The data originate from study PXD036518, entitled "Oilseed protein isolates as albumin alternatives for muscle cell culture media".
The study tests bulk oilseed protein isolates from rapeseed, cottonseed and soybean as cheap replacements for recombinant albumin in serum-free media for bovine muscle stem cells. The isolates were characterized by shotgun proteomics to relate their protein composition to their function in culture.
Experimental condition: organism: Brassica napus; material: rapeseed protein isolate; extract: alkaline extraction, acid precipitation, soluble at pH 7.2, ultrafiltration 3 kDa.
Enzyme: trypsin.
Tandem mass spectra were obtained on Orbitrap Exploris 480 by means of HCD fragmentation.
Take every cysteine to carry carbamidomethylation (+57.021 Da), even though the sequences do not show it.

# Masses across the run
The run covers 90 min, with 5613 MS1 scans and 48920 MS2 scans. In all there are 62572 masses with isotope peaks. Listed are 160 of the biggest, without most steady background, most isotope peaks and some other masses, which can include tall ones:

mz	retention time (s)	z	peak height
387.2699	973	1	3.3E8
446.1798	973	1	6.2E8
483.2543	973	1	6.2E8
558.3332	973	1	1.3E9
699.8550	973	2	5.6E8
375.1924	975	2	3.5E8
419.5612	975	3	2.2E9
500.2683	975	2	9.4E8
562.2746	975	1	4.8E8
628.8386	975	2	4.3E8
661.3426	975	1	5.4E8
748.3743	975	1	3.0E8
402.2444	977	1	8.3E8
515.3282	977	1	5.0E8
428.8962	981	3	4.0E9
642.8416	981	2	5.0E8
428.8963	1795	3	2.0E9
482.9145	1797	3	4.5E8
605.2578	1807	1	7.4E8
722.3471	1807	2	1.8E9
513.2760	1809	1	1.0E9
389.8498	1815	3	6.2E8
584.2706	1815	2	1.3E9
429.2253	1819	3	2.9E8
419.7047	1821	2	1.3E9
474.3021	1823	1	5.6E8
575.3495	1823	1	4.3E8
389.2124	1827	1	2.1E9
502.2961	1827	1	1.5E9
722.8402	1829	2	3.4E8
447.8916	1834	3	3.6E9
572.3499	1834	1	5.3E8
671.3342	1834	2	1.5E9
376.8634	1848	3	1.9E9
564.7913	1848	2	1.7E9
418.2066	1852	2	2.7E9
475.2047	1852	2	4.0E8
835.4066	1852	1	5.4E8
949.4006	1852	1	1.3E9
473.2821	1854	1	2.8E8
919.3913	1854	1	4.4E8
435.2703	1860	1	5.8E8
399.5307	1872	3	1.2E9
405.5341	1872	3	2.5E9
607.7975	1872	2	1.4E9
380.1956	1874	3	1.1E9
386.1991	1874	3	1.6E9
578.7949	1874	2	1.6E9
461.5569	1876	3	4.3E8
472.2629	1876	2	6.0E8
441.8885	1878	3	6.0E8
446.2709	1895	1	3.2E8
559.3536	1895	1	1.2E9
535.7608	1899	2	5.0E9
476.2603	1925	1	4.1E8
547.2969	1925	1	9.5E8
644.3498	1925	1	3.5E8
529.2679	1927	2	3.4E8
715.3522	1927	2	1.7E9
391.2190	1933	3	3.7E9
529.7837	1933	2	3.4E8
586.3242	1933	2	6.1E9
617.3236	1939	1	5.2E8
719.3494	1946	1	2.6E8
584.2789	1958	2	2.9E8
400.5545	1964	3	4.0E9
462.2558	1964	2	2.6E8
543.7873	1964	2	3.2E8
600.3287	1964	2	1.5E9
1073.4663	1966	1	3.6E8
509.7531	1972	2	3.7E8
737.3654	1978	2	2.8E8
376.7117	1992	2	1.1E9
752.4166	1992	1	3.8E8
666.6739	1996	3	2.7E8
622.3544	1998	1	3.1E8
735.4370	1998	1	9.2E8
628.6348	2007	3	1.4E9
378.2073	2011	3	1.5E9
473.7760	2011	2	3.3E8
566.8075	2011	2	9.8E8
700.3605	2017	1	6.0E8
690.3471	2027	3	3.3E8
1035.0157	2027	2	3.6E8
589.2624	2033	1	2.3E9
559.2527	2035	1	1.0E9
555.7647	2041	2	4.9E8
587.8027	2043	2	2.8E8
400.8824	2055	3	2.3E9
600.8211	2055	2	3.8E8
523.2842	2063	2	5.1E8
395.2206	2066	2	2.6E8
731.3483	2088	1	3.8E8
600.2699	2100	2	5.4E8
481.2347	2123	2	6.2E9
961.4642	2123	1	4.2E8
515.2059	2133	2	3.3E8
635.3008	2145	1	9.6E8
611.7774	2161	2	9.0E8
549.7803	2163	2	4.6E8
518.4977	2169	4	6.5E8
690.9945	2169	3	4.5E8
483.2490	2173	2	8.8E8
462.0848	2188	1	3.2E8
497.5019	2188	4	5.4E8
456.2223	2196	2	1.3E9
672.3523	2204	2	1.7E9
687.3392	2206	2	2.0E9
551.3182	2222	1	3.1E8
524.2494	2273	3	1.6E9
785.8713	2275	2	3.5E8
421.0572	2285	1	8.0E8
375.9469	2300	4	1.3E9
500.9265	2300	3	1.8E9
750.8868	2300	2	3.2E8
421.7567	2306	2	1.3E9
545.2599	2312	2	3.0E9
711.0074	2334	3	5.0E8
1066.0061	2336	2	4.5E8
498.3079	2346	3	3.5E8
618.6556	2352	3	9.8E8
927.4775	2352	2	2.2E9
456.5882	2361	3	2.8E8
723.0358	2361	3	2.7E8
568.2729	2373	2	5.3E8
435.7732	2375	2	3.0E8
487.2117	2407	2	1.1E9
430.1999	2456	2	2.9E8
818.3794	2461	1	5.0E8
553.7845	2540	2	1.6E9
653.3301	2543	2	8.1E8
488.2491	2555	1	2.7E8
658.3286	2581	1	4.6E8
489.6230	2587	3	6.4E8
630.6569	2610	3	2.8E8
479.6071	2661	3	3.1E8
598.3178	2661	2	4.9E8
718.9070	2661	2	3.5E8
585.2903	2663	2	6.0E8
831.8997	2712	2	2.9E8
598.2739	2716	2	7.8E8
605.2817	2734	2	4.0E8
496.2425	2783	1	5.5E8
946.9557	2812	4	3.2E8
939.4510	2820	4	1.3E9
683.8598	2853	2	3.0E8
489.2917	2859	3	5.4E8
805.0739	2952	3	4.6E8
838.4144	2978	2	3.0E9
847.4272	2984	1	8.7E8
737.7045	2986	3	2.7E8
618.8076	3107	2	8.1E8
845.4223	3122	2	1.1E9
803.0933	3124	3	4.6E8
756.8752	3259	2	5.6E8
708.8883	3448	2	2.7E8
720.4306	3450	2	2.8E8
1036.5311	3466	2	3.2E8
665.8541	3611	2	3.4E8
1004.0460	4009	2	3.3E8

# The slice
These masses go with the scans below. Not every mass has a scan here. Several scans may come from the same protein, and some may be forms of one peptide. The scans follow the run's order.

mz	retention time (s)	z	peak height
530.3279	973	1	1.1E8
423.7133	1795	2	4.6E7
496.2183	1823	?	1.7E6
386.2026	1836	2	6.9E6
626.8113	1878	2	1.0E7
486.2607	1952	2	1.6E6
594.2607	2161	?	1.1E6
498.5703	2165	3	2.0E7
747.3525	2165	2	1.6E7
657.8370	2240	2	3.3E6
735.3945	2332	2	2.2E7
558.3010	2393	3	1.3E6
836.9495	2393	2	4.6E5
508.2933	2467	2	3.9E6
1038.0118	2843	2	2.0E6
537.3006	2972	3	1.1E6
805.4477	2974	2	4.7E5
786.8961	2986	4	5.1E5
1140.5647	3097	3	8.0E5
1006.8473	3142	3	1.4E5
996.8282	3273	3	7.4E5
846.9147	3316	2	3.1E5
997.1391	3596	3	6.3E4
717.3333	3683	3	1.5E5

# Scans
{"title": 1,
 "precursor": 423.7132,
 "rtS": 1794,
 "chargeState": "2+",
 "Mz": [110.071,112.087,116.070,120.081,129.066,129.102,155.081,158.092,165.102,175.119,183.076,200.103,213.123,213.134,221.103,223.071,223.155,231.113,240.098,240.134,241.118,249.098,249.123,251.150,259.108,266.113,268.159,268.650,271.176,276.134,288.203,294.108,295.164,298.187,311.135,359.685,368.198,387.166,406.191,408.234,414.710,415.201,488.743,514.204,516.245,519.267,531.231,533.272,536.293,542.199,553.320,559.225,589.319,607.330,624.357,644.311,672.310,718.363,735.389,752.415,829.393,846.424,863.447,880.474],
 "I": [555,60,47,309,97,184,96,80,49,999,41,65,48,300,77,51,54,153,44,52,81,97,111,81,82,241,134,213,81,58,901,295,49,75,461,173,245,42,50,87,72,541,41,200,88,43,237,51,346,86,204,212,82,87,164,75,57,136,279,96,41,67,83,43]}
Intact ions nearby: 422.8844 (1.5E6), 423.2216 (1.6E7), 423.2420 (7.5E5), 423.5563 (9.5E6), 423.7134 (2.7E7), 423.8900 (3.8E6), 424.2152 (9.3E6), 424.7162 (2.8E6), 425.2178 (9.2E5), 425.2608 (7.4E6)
Annotated peaks: no ion series assigned
What it could be: unidentified

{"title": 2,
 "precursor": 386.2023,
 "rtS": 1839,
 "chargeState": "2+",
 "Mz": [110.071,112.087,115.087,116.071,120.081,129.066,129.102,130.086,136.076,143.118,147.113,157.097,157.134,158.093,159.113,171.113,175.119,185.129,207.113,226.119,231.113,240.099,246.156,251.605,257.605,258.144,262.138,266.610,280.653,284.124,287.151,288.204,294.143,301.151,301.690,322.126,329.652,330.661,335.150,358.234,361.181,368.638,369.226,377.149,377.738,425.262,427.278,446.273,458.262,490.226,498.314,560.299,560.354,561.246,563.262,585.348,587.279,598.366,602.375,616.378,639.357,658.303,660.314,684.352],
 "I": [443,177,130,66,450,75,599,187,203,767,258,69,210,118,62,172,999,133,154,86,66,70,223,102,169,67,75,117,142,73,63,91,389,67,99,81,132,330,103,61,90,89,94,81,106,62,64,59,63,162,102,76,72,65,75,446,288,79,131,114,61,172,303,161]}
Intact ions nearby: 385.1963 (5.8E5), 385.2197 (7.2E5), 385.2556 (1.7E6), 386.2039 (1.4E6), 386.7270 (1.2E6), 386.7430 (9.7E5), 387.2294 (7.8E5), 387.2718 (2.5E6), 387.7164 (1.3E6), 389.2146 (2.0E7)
Annotated peaks: 175.119: y1 +R | 246.156: y2 +A | 361.181: y3 +D | 490.226: y4 +E | 587.279: y5 +P | 294.143: y5^2+ | 185.129: b2 +IA | 158.093: y1-NH3 | 157.134: a2 | 112.087: Imm-R-NH3
What it could be: {"IAPEDAR": "95%"}

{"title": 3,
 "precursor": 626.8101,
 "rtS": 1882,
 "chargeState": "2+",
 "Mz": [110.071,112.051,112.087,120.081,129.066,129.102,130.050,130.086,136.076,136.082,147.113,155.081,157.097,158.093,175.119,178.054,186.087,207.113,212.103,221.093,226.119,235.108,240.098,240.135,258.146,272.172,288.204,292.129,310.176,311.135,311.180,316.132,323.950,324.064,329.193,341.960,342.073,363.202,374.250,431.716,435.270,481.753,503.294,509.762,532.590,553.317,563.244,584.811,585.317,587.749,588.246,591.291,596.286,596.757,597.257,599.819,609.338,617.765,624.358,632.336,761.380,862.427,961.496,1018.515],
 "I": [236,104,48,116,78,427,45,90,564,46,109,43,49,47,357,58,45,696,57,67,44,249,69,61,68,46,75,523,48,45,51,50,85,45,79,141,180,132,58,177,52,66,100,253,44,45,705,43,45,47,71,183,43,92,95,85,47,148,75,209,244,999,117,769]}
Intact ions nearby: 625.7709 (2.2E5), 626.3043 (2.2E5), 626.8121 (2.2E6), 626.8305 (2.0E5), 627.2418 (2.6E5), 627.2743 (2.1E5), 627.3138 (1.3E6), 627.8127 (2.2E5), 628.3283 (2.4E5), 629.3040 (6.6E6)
Annotated peaks: no ion series assigned
What it could be: unidentified

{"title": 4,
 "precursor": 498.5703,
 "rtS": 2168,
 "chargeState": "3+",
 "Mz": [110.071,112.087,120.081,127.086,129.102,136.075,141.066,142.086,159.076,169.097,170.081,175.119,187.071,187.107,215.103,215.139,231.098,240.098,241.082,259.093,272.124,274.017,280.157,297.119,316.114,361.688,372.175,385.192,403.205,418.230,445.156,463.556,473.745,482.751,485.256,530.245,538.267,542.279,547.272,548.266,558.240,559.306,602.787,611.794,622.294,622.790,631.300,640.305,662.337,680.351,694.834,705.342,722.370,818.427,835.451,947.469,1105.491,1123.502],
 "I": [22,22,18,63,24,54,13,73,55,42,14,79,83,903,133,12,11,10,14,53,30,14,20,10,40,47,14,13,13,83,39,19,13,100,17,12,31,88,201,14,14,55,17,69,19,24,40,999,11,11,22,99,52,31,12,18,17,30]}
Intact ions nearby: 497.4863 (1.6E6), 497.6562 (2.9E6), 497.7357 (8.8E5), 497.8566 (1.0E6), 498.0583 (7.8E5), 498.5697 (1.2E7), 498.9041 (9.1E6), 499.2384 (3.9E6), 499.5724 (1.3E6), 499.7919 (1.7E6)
Annotated peaks: 175.119: y1 +R | 559.306: y6 | 280.157: y6^2+ | 722.370: y7 +Y | 361.688: y7^2+ | 835.451: y8 +L | 418.230: y8^2+ | 482.751: y9^2+ +E | 547.272: y10^2+ +E | 611.794: y11^2+ +E | 640.305: y12^2+ +G | 215.103: b2 +DV | 272.124: b3 +G | 485.256: y5-NH3 | 542.279: y6-NH3 | 705.342: y7-NH3 | 818.427: y8-NH3 | 947.469: y9-NH3 | 473.745: y9-H2O^2+ | 538.267: y10-H2O^2+ | 602.787: y11-H2O^2+ | 631.300: y12-H2O^2+ | 187.107: a2 | 159.076: internal GE-CO | 187.071: internal GE | 231.098: internal EE-CO | 241.082: internal EE-H2O | 259.093: internal EE | 316.114: internal GEE | 372.175: internal EEL | 445.156: internal GEEE | 112.087: Imm-R-NH3 | 136.075: Imm-Y
What it could be: {"DVGEEELYGGGGRR": "75%"}

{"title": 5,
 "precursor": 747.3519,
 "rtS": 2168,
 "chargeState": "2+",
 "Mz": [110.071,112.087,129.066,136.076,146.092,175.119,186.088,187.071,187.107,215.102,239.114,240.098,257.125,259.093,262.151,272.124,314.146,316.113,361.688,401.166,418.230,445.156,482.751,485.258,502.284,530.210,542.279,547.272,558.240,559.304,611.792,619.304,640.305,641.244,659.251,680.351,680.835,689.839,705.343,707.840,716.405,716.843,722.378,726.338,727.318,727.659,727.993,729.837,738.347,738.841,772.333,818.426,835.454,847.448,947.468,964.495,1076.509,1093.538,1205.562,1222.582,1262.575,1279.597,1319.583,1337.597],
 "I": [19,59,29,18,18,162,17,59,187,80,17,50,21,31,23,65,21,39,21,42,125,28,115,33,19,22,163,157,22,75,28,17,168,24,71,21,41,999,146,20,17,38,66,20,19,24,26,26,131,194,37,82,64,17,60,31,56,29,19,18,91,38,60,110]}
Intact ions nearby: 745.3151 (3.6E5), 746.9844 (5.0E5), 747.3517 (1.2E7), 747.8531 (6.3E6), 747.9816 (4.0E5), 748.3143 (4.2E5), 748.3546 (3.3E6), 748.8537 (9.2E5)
Annotated peaks: 175.119: y1 +R | 502.284: y5 | 559.304: y6 +G | 361.688: y7^2+ +Y | 835.454: y8 +L | 418.230: y8^2+ | 964.495: y9 +E | 482.751: y9^2+ | 1093.538: y10 +E | 547.272: y10^2+ | 1222.582: y11 +E | 611.792: y11^2+ | 1279.597: y12 +G | 640.305: y12^2+ | 689.839: y13^2+ +V | 215.102: b2 +DV | 272.124: b3 +G | 401.166: b4 +E | 530.210: b5 +E | 659.251: b6 +E | 772.333: b7 +L | 1319.583: b13 | 485.258: y5-NH3 | 542.279: y6-NH3 | 705.343: y7-NH3 | 818.426: y8-NH3 | 947.468: y9-NH3 | 1076.509: y10-NH3 | 1205.562: y11-NH3 | 1262.575: y12-NH3 | 680.835: y13-H2O^2+ | 641.244: b6-H2O | 187.107: a2 | 738.347: p-H2O^2+ | 738.841: p-NH3^2+ | 187.071: internal GE | 259.093: internal EE | 316.113: internal GEE | 445.156: internal GEEE | 112.087: Imm-R-NH3 | 136.076: Imm-Y
What it could be: {"DVGEEELYGGGGRR": "75%"}

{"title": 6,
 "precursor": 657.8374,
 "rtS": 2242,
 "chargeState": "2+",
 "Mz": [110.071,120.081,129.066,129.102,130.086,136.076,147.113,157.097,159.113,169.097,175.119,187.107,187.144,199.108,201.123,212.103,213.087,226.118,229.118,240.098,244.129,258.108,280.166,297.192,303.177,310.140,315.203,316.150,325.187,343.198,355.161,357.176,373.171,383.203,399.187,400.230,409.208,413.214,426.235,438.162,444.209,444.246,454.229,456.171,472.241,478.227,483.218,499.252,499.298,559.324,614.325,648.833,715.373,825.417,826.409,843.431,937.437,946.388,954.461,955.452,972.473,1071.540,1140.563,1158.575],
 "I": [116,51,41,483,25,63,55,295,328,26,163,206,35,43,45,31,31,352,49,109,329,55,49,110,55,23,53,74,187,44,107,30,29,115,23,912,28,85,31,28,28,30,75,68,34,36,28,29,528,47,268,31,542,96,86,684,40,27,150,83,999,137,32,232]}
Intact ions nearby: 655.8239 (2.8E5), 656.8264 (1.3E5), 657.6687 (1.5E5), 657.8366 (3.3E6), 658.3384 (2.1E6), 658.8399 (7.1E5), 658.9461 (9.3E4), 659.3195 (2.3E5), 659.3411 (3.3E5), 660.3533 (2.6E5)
Annotated peaks: 175.119: y1 +R | 303.177: y3 +GA | 400.230: y4 +P | 499.298: y5 +V | 614.325: y6 +D | 715.373: y7 +T | 843.431: y8 +Q | 972.473: y9 +E | 1071.540: y10 +V | 1158.575: y11 +S | 157.097: b2 +GV | 244.129: b3 +S | 343.198: b4 +V | 472.241: b5 +E | 383.203: y4-NH3 | 825.417: y8-H2O | 826.409: y8-NH3 | 413.214: y8-H2O^2+ | 954.461: y9-H2O | 955.452: y9-NH3 | 478.227: y9-NH3^2+ | 226.118: b3-H2O | 325.187: b4-H2O | 454.229: b5-H2O | 129.102: a2 | 315.203: a4 | 444.246: a5 | 648.833: p-H2O^2+ | 129.066: internal GA | 159.113: internal VS-CO | 169.097: internal VS-H2O | 187.107: internal VS | 201.123: internal VE-CO | 229.118: internal VE | 240.098: internal EQ-H2O | 258.108: internal EQ | 316.150: internal SVE | 357.176: internal VEQ | 444.209: internal SVEQ
What it could be: {"GVSVEQTDVPGAR": "99%"}

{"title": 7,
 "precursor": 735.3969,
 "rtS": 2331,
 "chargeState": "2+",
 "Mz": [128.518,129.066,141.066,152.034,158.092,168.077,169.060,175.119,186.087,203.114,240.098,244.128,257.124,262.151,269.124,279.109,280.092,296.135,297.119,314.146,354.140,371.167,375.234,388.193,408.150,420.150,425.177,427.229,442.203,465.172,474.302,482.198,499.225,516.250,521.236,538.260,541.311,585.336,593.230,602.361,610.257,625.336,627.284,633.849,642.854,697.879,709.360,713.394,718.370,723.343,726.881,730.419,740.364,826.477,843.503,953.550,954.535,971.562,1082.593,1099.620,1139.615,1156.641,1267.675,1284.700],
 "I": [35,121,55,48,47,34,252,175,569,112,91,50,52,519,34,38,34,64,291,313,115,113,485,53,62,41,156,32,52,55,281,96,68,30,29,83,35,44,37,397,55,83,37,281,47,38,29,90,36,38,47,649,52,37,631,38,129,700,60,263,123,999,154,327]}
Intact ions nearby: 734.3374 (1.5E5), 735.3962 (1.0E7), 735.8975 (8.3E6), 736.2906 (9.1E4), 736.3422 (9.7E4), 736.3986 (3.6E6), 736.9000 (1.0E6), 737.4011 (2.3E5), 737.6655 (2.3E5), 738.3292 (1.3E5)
Annotated peaks: 175.119: y1 +R | 375.234: y3 +SL | 474.302: y4 +V | 602.361: y5 +Q | 730.419: y7 +AG | 1284.700: y12 | 642.854: y12^2+ | 186.087: b2 +AN | 585.336: y5-NH3 | 713.394: y7-NH3 | 1267.675: y12-NH3 | 633.849: y12-H2O^2+ | 168.077: b2-H2O | 169.060: b2-NH3 | 158.092: a2 | 726.881: p-NH3^2+ | 257.124: internal AGQ | 314.146: internal GAGQ
What it could be: {"ANLNNRGAGQVSLR": "90%"}

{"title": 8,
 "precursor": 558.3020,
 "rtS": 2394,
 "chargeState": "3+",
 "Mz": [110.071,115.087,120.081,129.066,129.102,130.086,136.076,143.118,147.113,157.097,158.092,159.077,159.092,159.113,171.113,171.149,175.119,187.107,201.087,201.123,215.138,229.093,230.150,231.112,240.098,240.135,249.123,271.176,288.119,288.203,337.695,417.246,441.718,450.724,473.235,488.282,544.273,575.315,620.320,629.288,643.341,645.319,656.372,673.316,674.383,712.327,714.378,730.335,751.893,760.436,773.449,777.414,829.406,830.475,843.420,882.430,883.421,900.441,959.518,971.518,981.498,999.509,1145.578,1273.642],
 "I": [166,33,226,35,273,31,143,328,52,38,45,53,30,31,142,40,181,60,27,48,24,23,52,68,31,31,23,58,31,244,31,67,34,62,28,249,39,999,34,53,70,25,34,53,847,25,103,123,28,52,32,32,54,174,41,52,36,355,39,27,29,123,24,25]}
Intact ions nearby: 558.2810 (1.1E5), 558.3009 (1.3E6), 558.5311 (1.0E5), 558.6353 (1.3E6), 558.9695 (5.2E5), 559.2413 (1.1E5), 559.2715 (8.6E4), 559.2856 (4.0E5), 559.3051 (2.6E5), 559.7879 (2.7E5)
Annotated peaks: 175.119: y1 +R | 288.203: y2 +L | 417.246: y3 +E | 488.282: y4 +A | 575.315: y5 +S | 674.383: y6 +V | 337.695: y6^2+ | 773.449: y7 +V | 830.475: y8 +G | 959.518: y9 +E | 1145.578: y11 +DA | 1273.642: y12 +Q | 751.893: y14^2+ +TK | 171.113: b2 +AV | 643.341: b6 | 714.378: b7 +A | 843.420: b8 +E | 900.441: b9 +G | 450.724: b9^2+ | 999.509: b10 +V | 158.092: y1-NH3 | 271.176: y2-NH3 | 656.372: y6-H2O | 882.430: b9-H2O | 883.421: b9-NH3 | 441.718: b9-H2O^2+ | 981.498: b10-H2O | 620.320: b13-NH3^2+ | 143.118: a2 | 971.518: a10 | 129.102: internal GV-CO | 157.097: internal GV | 159.077: internal SA | 159.113: internal VS-CO | 187.107: internal VS | 201.087: internal AE | 201.123: internal VT | 230.150: internal TK | 288.119: internal SAE | 473.235: internal TKQD
What it could be: {"AVTKQDAEGVVSAELR": "99%"}

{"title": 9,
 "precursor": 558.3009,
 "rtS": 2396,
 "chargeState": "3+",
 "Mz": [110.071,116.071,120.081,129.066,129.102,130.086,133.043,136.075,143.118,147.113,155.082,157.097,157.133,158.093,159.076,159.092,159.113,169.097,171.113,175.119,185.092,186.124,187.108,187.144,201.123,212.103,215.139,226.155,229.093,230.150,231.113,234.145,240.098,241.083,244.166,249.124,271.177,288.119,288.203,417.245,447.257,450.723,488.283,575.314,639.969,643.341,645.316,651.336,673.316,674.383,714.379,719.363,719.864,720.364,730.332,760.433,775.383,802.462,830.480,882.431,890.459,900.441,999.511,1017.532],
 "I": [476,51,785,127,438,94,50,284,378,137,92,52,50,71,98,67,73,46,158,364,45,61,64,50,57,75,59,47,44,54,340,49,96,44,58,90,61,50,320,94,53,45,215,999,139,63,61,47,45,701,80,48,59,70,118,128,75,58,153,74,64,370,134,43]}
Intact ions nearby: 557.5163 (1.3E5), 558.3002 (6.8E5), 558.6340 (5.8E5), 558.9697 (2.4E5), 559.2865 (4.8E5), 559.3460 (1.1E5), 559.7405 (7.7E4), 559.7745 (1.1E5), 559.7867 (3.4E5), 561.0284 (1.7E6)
The same precursor as scan 8 and at about the same time. Shared peaks include that scan's b10, y1, y2, y3, y4, y5, y6 and y8.
Annotated peaks: 175.119: y1 +R | 288.203: y2 +L | 417.245: y3 +E | 488.283: y4 +A | 575.314: y5 +S | 674.383: y6 +V | 830.480: y8 +GV | 171.113: b2 +AV | 643.341: b6 | 714.379: b7 +A | 900.441: b9 +EG | 450.723: b9^2+ | 999.511: b10 +V | 158.093: y1-NH3 | 271.177: y2-NH3 | 882.431: b9-H2O | 143.118: a2 | 244.166: a3 | 129.102: internal GV-CO | 157.097: internal GV | 159.076: internal SA | 159.113: internal VS-CO | 169.097: internal VS-H2O | 187.108: internal VS | 201.123: internal VT | 230.150: internal TK | 288.119: internal SAE
What it could be: {"AVTKQDAEGVVSAELR": "99%"}

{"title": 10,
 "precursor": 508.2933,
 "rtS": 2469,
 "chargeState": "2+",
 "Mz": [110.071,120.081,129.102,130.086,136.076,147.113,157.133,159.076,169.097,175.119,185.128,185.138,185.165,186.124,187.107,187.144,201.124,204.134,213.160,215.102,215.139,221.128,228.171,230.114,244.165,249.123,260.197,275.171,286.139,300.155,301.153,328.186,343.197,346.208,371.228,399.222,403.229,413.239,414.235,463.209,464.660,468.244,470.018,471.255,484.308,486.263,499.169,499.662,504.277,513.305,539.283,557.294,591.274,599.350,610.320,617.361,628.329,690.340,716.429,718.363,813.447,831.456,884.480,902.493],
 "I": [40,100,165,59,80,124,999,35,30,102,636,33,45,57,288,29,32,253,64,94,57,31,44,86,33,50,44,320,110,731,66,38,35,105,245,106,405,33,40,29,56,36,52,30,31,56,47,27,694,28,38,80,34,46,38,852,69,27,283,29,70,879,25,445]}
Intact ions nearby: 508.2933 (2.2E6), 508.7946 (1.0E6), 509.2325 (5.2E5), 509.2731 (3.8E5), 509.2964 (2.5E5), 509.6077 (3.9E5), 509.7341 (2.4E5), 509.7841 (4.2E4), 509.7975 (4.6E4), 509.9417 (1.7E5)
Annotated peaks: 147.113: y1 +K | 204.134: y2 +G | 275.171: y3 +A | 346.208: y4 +A | 403.229: y5 +G | 504.277: y6 +T | 617.361: y7 +L | 716.429: y8 +V | 831.456: y9 +D | 902.493: y10 +A | 185.128: b2 +LA | 300.155: b3 +D | 399.222: b4 +V | 129.102: y1-H2O | 130.086: y1-NH3 | 186.124: y2-H2O | 187.107: y2-NH3 | 486.263: y6-H2O | 599.350: y7-H2O | 813.447: y9-H2O | 884.480: y10-H2O | 157.133: a2 | 371.228: a4 | 159.076: internal TG | 185.165: internal VL-CO | 187.144: internal LT-CO | 213.160: internal VL | 215.102: internal DV | 215.139: internal LT | 230.114: internal TGA | 286.139: internal ADV | 301.153: internal TGAA | 328.186: internal DVL | 343.197: internal LTGA
What it could be: {"LADVLTGAAGK": "99%"}

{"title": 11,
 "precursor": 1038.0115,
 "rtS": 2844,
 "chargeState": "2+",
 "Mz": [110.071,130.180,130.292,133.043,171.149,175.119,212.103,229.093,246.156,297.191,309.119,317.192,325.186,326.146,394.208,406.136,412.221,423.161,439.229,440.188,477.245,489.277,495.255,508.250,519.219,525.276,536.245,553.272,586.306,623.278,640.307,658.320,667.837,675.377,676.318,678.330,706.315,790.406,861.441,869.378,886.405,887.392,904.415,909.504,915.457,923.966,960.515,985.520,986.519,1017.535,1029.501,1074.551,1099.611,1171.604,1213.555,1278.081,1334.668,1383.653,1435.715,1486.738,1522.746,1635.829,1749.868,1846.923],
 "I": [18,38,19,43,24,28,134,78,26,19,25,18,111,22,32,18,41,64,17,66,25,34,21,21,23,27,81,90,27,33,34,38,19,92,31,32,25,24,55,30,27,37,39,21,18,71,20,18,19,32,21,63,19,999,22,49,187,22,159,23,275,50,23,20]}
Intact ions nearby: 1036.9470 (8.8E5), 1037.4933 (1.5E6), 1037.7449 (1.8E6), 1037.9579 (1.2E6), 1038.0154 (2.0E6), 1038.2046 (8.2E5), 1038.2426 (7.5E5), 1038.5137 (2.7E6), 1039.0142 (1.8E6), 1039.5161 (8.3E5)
Annotated peaks: 175.119: y1 +R | 246.156: y2 +A | 317.192: y3 +A | 489.277: y5 +TA | 675.377: y7 +SV | 790.406: y8 +D | 861.441: y9 +A | 960.515: y10 +V | 1017.535: y11 +G | 1074.551: y12 +G | 1171.604: y13 +P | 586.306: y13^2+ | 1334.668: y14 +Y | 667.837: y14^2+ | 1435.715: y15 +T | 1522.746: y16 +S | 1635.829: y17 +L | 1749.868: y18 +N | 1846.923: y19 +P | 923.966: y19^2+ | 229.093: b2 +NN | 326.146: b3 +P | 440.188: b4 +N | 553.272: b5 +L | 640.307: b6 +S | 904.415: b8 +TY | 915.457: y19-NH3^2+ | 309.119: b3-NH3 | 423.161: b4-NH3 | 536.245: b5-NH3 | 623.278: b6-NH3 | 886.405: b8-H2O | 887.392: b8-NH3 | 525.276: a5 | 1029.501: p-NH3^2+ | 212.103: internal NP | 325.186: internal PNL | 412.221: internal PNLS | 439.229: internal NPNL
What it could be: {"NNPNLSTYPGGVADSVTAAAR": "99%"}

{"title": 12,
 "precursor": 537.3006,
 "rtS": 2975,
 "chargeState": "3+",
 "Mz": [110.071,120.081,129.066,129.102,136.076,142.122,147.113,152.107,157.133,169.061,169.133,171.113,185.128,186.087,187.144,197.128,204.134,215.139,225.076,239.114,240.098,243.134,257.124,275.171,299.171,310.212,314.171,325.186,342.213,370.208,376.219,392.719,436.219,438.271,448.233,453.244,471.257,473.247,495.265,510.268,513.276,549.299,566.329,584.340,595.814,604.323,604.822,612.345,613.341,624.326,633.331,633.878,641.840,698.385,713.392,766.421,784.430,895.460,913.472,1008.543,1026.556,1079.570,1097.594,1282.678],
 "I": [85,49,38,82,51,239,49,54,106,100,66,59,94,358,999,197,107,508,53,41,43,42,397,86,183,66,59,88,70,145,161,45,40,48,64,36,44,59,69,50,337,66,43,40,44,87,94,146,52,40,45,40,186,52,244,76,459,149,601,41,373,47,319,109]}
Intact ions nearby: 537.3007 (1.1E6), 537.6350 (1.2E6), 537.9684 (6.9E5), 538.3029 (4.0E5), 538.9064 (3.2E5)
Annotated peaks: 147.113: y1 +K | 204.134: y2 +G | 275.171: y3 +A | 376.219: y4 +T | 513.276: y5 +H | 612.345: y6 +V | 713.392: y7 +T | 784.430: y8 +A | 392.719: y8^2+ | 913.472: y9 +E | 1026.556: y10 +L | 1097.594: y11 +A | 549.299: y11^2+ | 1282.678: y13 +GQ | 641.840: y13^2+ | 698.385: y14^2+ +I | 215.139: b2 +IT | 584.340: b6 | 129.102: y1-H2O | 495.265: y5-H2O | 766.421: y8-H2O | 895.460: y9-H2O | 448.233: y9-H2O^2+ | 1008.543: y10-H2O | 604.323: y12-H2O^2+ | 604.822: y12-NH3^2+ | 633.331: y13-NH3^2+ | 197.128: b2-H2O | 310.212: b3-H2O | 566.329: b6-H2O | 187.144: a2 | 129.066: internal AG | 157.133: internal AL-CO | 171.113: internal IG | 185.128: internal AL | 186.087: internal GQ | 239.114: internal HT | 243.134: internal LE | 257.124: internal GQA | 299.171: internal IGQ | 314.171: internal ALE | 370.208: internal IGQA | 110.071: Imm-H
What it could be: {"ITIGQALEATVHTAGK": "99%"}

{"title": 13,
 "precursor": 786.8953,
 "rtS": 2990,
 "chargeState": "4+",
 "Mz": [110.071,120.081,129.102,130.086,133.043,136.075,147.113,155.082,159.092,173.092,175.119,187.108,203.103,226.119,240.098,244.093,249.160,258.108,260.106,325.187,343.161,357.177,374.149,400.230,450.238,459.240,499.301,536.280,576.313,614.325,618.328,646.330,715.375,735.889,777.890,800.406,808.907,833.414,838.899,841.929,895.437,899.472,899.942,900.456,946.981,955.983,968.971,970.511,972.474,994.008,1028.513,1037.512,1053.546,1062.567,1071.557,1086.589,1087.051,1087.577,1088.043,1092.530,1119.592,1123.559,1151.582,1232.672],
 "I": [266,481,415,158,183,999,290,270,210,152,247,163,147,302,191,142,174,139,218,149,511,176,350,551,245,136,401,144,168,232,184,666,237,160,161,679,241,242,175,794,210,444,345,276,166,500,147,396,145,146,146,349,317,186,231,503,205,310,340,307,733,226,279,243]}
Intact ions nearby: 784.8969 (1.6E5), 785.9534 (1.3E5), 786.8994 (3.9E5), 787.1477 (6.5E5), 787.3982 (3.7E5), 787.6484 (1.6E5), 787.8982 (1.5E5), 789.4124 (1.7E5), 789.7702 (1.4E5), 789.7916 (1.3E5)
Compared with scan 6, this peptide measures about 1829.89 Da heavier. Shared peaks include that scan's y1, y4, y5, y6, y7 and y9.
Annotated peaks: 175.119: y1 +R | 400.230: y4 +PGA | 499.301: y5 +V | 614.325: y6 +D | 715.375: y7 +T | 972.474: y9 +EQ | 735.889: y14^2+ | 841.929: y16^2+ +PD | 955.983: y18^2+ +LD | 1088.043: y20^2+ +TY | 1123.559: y21^2+ +A | 646.330: b6 | 800.406: b8 +PG | 899.472: b9 +V | 450.238: b9^2+ | 970.511: b10 +A | 1071.557: b11 +T | 536.280: b11^2+ | 994.008: b19^2+ | 1037.512: b20^2+ +S | 1087.051: b21^2+ +V | 1151.582: b22^2+ +E | 833.414: y16-NH3^2+ | 946.981: y18-H2O^2+ | 1053.546: b11-H2O | 1028.513: b20-H2O^2+ | 155.082: internal PG | 173.092: internal AT | 187.108: internal VS | 226.119: internal PGA | 240.098: internal EQ-H2O | 258.108: internal EQ | 325.187: internal PGVA | 357.177: internal VEQ | 120.081: Imm-F | 136.075: Imm-Y
What it could be: {"RGGFVEPGVATYLDPDRGVSVEQTDVPGAR": "99%"}

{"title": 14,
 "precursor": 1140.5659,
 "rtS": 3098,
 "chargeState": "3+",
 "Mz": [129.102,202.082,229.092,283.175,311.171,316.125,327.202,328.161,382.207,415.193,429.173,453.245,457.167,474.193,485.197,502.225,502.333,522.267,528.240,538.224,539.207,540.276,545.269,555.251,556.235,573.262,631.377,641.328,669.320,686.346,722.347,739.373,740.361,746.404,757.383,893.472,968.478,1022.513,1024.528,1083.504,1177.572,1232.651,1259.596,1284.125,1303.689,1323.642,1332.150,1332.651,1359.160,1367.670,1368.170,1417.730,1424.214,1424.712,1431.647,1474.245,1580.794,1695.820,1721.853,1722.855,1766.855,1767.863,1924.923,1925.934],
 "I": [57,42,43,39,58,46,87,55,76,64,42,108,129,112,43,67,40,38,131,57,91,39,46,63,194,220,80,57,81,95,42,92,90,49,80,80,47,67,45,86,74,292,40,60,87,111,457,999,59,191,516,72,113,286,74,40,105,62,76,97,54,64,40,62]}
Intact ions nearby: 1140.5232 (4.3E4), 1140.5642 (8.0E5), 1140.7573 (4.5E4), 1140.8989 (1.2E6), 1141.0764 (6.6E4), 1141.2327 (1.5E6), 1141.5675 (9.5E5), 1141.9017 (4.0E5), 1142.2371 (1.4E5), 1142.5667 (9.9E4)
Annotated peaks: 502.333: y4 | 631.377: y5 +E | 746.404: y6 +D | 893.472: y7 +F | 1022.513: y8 +E | 1232.651: y10 +PI | 1303.689: y11 +A | 1417.730: y12 +N | 1580.794: y13 +Y | 1695.820: y14 +D | 1766.855: y15 +A | 1924.923: y17 +SA | 1332.150: y26^2+ | 1424.214: y28^2+ +IA | 474.193: b5 | 573.262: b6 +V | 686.346: b7 +I | 757.383: b8 +A | 968.478: b11 +PGG | 129.102: y1-H2O | 1323.642: y26-NH3^2+ | 1359.160: y27-NH3^2+ | 457.167: b5-NH3 | 555.251: b6-H2O | 556.235: b6-NH3 | 669.320: b7-NH3 | 739.373: b8-H2O | 740.361: b8-NH3 | 545.269: a6 | 202.082: internal SN | 229.092: internal NN | 311.171: internal PGGV | 316.125: internal SNN | 327.202: internal NVI | 328.161: internal NNV | 382.207: internal PGGVA | 415.193: internal SNNV | 453.245: internal PGGVAA | 1332.651: y26^2+ isotope | 1424.712: y28^2+ isotope | 1767.863: y15 isotope | 1925.934: y17 isotope
What it could be: {"ASSNNVIAPGGVAASAQSAADYNAPIEFDENKIK": "98%"}

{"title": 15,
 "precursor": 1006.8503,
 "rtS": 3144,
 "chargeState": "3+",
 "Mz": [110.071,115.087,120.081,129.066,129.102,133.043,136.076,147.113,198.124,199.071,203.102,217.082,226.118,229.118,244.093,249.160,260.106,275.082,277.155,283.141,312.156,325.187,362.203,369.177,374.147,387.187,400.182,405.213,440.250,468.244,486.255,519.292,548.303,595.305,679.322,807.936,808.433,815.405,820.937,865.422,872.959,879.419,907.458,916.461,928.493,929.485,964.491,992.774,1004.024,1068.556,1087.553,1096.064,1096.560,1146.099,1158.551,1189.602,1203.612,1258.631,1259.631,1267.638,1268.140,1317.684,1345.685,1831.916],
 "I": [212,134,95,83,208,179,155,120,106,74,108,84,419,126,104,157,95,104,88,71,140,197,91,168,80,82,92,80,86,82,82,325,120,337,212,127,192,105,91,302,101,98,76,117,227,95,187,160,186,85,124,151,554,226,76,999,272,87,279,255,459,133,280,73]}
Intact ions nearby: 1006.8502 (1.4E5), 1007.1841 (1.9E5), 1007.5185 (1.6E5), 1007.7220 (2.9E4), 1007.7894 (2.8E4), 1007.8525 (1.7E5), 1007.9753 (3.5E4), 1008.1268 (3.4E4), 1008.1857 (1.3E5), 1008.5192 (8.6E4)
Annotated peaks: 147.113: y1 +K | 362.203: y3 +QS | 548.303: y5 +SV | 807.936: y16^2+ | 1096.064: y21^2+ | 217.082: b2 +ES | 387.187: b4 +IG | 486.255: b5 +V | 129.102: y1-H2O | 1087.553: y21-NH3^2+ | 1258.631: y24-NH3^2+ | 199.071: b2-H2O | 312.156: b3-H2O | 369.177: b4-H2O | 468.244: b5-H2O | 1158.551: b11-H2O | 136.076: Imm-Y | 808.433: y16^2+ isotope
What it could be: {"ESIGVQDVGQYVEPRPVSTAAMGVSVQSK": "90%"}

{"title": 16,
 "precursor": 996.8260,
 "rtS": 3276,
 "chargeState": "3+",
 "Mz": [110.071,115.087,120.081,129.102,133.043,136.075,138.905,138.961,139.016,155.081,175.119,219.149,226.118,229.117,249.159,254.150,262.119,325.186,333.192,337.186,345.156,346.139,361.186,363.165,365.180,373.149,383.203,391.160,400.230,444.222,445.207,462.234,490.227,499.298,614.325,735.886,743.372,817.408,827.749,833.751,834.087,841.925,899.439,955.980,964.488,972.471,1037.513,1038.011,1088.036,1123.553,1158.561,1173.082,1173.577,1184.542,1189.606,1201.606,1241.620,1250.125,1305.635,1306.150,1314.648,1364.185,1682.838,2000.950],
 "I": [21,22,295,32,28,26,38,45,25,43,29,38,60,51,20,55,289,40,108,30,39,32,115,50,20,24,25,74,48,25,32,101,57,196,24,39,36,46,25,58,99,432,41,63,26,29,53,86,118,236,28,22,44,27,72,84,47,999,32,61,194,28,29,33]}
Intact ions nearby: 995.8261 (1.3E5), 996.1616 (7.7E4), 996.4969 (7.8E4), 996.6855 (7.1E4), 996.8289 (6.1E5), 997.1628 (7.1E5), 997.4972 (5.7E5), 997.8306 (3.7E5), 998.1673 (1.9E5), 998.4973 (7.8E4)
Relative to scan 13, the neutral mass is about 156.10 Da lighter. Recurring here: scan 13's y5, y6, y9, y14^2+, y16^2+, y18^2+, y20^2+ and y21^2+. Shifted by that mass: scan 13's b6 to 490.227 (b5 here), b9 to 743.372 (b8 here).
Annotated peaks: 175.119: y1 +R | 400.230: y4 +PGA | 499.298: y5 +V | 614.325: y6 +D | 972.471: y9 +EQT | 735.886: y14^2+ | 1682.838: y16 +PD | 841.925: y16^2+ | 899.439: y17^2+ +D | 955.980: y18^2+ +L | 1037.513: y19^2+ +Y | 1088.036: y20^2+ +T | 1123.553: y21^2+ +A | 1173.082: y22^2+ +V | 1201.606: y23^2+ +G | 1250.125: y24^2+ +P | 1364.185: y26^2+ +VE | 262.119: b3 +GGF | 361.186: b4 +V | 490.227: b5 +E | 743.372: b8 +PGV | 383.203: y4-NH3 | 1241.620: y24-NH3^2+ | 1305.635: y25-H2O^2+ | 333.192: a4 | 462.234: a5 | 155.081: internal PG | 226.118: internal PGA | 229.117: internal VE | 254.150: internal PGV | 325.186: internal PGVA | 120.081: Imm-F | 136.075: Imm-Y | 1038.011: y19^2+ isotope | 1173.577: y22^2+ isotope
What it could be: {"GGFVEPGVATYLDPDRGVSVEQTDVPGAR": "98%"}

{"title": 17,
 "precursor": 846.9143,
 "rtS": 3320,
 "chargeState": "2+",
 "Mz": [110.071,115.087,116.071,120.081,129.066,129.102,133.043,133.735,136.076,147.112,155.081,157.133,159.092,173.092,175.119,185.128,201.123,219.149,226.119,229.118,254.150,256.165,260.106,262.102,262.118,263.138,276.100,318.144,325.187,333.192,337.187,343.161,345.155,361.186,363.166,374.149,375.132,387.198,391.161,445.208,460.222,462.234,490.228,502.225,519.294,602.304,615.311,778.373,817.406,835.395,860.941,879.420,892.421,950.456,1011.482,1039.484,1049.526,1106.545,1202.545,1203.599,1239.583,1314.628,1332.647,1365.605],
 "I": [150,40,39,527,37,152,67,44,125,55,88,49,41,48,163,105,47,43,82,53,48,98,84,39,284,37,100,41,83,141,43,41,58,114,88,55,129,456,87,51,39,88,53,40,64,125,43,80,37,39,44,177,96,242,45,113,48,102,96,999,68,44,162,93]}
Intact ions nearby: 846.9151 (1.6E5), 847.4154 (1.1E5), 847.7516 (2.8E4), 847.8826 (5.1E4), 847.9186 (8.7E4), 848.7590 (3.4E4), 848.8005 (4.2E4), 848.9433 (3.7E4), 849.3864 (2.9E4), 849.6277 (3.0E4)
Against scan 16, the neutral mass is about 1295.64 Da lighter. Shared peaks include that scan's b3, b4, b5 and y1. Shifted by that mass, divided by the ion's charge: that scan's y16 to 387.198 (y3 here), y24^2+ to 602.304 (y11^2+ here).
Annotated peaks: 175.119: y1 +R | 387.198: y3 +PD | 502.225: y4 +D | 615.311: y5 +L | 778.373: y6 +Y | 879.420: y7 +T | 950.456: y8 +A | 1049.526: y9 +V | 1106.545: y10 +G | 1203.599: y11 +P | 602.304: y11^2+ | 1332.647: y12 +E | 262.118: b3 +GGF | 361.186: b4 +V | 490.228: b5 +E | 1314.628: y12-H2O | 333.192: a4 | 462.234: a5 | 155.081: internal PG | 173.092: internal AT | 201.123: internal VE-CO | 229.118: internal VE | 254.150: internal PGV | 325.187: internal PGVA | 120.081: Imm-F | 136.076: Imm-Y
What it could be: {"GGFVEPGVATYLDPDR": "99%"}

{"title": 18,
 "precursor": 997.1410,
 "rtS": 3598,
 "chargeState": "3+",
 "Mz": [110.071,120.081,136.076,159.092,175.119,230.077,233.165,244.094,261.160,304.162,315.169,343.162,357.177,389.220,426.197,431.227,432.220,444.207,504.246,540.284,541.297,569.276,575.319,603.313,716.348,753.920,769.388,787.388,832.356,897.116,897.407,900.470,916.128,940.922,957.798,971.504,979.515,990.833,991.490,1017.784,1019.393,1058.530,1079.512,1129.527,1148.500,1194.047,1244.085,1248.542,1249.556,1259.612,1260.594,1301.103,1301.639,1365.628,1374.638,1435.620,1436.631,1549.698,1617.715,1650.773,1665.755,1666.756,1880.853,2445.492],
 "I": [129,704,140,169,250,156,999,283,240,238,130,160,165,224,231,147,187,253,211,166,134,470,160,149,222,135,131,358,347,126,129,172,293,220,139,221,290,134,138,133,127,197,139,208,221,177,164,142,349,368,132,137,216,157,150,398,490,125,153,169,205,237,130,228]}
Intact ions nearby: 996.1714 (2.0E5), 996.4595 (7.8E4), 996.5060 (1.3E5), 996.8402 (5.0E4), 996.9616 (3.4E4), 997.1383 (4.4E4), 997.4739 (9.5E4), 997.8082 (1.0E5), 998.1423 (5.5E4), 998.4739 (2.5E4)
Annotated peaks: 175.119: y1 +R | 304.162: y2 +E | 432.220: y3 +Q | 569.276: y4 +H | 716.348: y5 +F | 787.388: y6 +A | 900.470: y7 +L | 971.504: y8 +A | 1058.530: y9 +S | 1259.612: y11 +SN | 1374.638: y12 +D | 1665.755: y15 +SGF | 897.407: y16^2+ +Q | 1880.853: y17 +S | 940.922: y17^2+ | 1129.527: y20^2+ +TYL | 1194.047: y21^2+ +E | 1301.103: y23^2+ +DV | 261.160: b2 +FI | 389.220: b3 +Q | 504.246: b4 +D | 603.313: b5 +V | 233.165: a2 | 575.319: a5 | 244.094: internal QD | 343.162: internal QDV | 357.177: internal IQD | 110.071: Imm-H | 120.081: Imm-F | 136.076: Imm-Y | 1666.756: y15 isotope
What it could be: {"FIQDVETYLSQSGFDSNSALAFHQER": "99%"}

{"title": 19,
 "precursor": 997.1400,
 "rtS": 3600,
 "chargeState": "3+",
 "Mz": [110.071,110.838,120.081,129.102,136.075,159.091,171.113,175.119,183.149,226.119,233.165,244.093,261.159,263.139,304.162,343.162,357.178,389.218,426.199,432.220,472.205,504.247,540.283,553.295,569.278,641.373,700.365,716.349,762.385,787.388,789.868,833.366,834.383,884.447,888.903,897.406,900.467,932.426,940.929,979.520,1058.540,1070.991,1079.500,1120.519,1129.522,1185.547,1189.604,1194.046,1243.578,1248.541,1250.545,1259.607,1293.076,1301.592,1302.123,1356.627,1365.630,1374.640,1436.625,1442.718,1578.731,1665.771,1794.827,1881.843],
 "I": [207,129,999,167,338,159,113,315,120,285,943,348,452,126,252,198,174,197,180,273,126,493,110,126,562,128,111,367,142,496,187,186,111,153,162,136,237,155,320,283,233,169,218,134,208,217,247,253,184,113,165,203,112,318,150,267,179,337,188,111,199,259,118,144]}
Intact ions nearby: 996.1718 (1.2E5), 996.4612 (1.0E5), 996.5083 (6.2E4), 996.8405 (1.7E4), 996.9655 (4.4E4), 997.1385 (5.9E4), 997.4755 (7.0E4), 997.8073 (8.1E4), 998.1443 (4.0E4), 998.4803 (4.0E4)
Same precursor as scan 18 and at about the same time. Shared peaks include that scan's y9, y11, y12, y15, y16^2+, y17^2+, y20^2+ and y21^2+.
Annotated peaks: 175.119: y1 +R | 304.162: y2 +E | 432.220: y3 +Q | 569.278: y4 +H | 716.349: y5 +F | 787.388: y6 +A | 900.467: y7 +L | 1058.540: y9 +SA | 1259.607: y11 +SN | 1374.640: y12 +D | 1578.731: y14 +GF | 789.868: y14^2+ | 1665.771: y15 +S | 897.406: y16^2+ +Q | 940.929: y17^2+ +S | 1129.522: y20^2+ +TYL | 1194.046: y21^2+ +E | 1243.578: y22^2+ +V | 261.159: b2 +FI | 389.218: b3 +Q | 504.247: b4 +D | 1356.627: y12-H2O | 888.903: y16-NH3^2+ | 932.426: y17-NH3^2+ | 1120.519: y20-H2O^2+ | 1185.547: y21-NH3^2+ | 233.165: a2 | 244.093: internal QD | 343.162: internal QDV | 357.178: internal IQD | 472.205: internal QDVE | 110.071: Imm-H | 120.081: Imm-F | 136.075: Imm-Y
What it could be: {"FIQDVETYLSQSGFDSNSALAFHQER": "99%"}

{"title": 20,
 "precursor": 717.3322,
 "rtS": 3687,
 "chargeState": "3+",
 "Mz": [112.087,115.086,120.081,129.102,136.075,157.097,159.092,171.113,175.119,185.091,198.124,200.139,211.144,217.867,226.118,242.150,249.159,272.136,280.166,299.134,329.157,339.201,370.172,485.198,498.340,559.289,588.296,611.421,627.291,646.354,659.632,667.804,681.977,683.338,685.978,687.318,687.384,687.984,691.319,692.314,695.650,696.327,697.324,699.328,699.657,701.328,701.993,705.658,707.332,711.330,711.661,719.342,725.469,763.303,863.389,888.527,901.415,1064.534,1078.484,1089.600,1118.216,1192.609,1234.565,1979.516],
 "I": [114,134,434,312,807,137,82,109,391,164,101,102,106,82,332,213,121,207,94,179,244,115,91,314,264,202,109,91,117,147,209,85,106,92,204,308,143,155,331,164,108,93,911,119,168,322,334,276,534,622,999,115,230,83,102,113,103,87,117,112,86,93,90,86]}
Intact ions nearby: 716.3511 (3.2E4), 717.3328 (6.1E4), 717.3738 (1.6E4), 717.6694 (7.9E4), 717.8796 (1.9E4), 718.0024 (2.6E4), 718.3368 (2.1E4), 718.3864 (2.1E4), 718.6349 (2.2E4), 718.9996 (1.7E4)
Annotated peaks: no ion series assigned
What it could be: unassigned

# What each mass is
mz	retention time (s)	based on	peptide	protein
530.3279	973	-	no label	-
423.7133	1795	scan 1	no label	-
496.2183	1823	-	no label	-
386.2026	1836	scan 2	IAPEDAR	SMP domain-containing protein (A0ABQ8DYU9)
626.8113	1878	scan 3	no label	-
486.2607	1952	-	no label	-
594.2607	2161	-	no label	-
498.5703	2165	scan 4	DVGEEELYGGGGRR (uncertain)	-
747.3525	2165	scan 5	DVGEEELYGGGGRR (uncertain)	-
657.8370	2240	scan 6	GVSVEQTDVPGAR	SMP domain-containing protein (A0ABQ8DYU9)
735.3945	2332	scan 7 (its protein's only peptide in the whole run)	ANLNNRGAGQVSLR	Uncharacterized protein (A0ABQ8DDR7) (rests on one peptide)
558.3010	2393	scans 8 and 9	AVTKQDAEGVVSAELR	SMP domain-containing protein (A0ABQ8DYU9)
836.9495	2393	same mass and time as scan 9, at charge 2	AVTKQDAEGVVSAELR	SMP domain-containing protein (A0ABQ8DYU9)
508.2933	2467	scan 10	LADVLTGAAGK	SMP domain-containing protein (A0ABQ8DYU9)
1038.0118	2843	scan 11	NNPNLSTYPGGVADSVTAAAR	SMP domain-containing protein (A0ABQ8DYU9)
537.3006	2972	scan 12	ITIGQALEATVHTAGK	SMP domain-containing protein (A0ABQ8DYU9)
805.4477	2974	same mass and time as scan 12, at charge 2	ITIGQALEATVHTAGK	SMP domain-containing protein (A0ABQ8DYU9)
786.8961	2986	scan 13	RGGFVEPGVATYLDPDRGVSVEQTDVPGAR	SMP domain-containing protein (A0ABQ8DYU9)
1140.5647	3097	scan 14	ASSNNVIAPGGVAASAQSAADYNAPIEFDENKIK	SMP domain-containing protein (A0ABQ8DYU9)
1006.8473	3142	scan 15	ESIGVQDVGQYVEPRPVSTAAMGVSVQSK	SMP domain-containing protein (A0ABQ8DYU9)
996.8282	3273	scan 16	GGFVEPGVATYLDPDRGVSVEQTDVPGAR	SMP domain-containing protein (A0ABQ8DYU9)
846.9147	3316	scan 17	GGFVEPGVATYLDPDR	SMP domain-containing protein (A0ABQ8DYU9)
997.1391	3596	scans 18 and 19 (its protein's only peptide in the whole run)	FIQDVETYLSQSGFDSNSALAFHQER	Prefoldin subunit 3 (A0ABQ7XJV8) (rests on one peptide)
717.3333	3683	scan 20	no label	-

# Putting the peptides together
- Scans 2, 6, 8, 9, 10, 11, 12, 13, 14, 15, 16 and 17: 11 peptides of SMP domain-containing protein (HID58_011651, A0ABQ8DYU9). These scans cover residues 31-37, 68-97, 101-145, 163-207 and 213-249 of its 256 residues.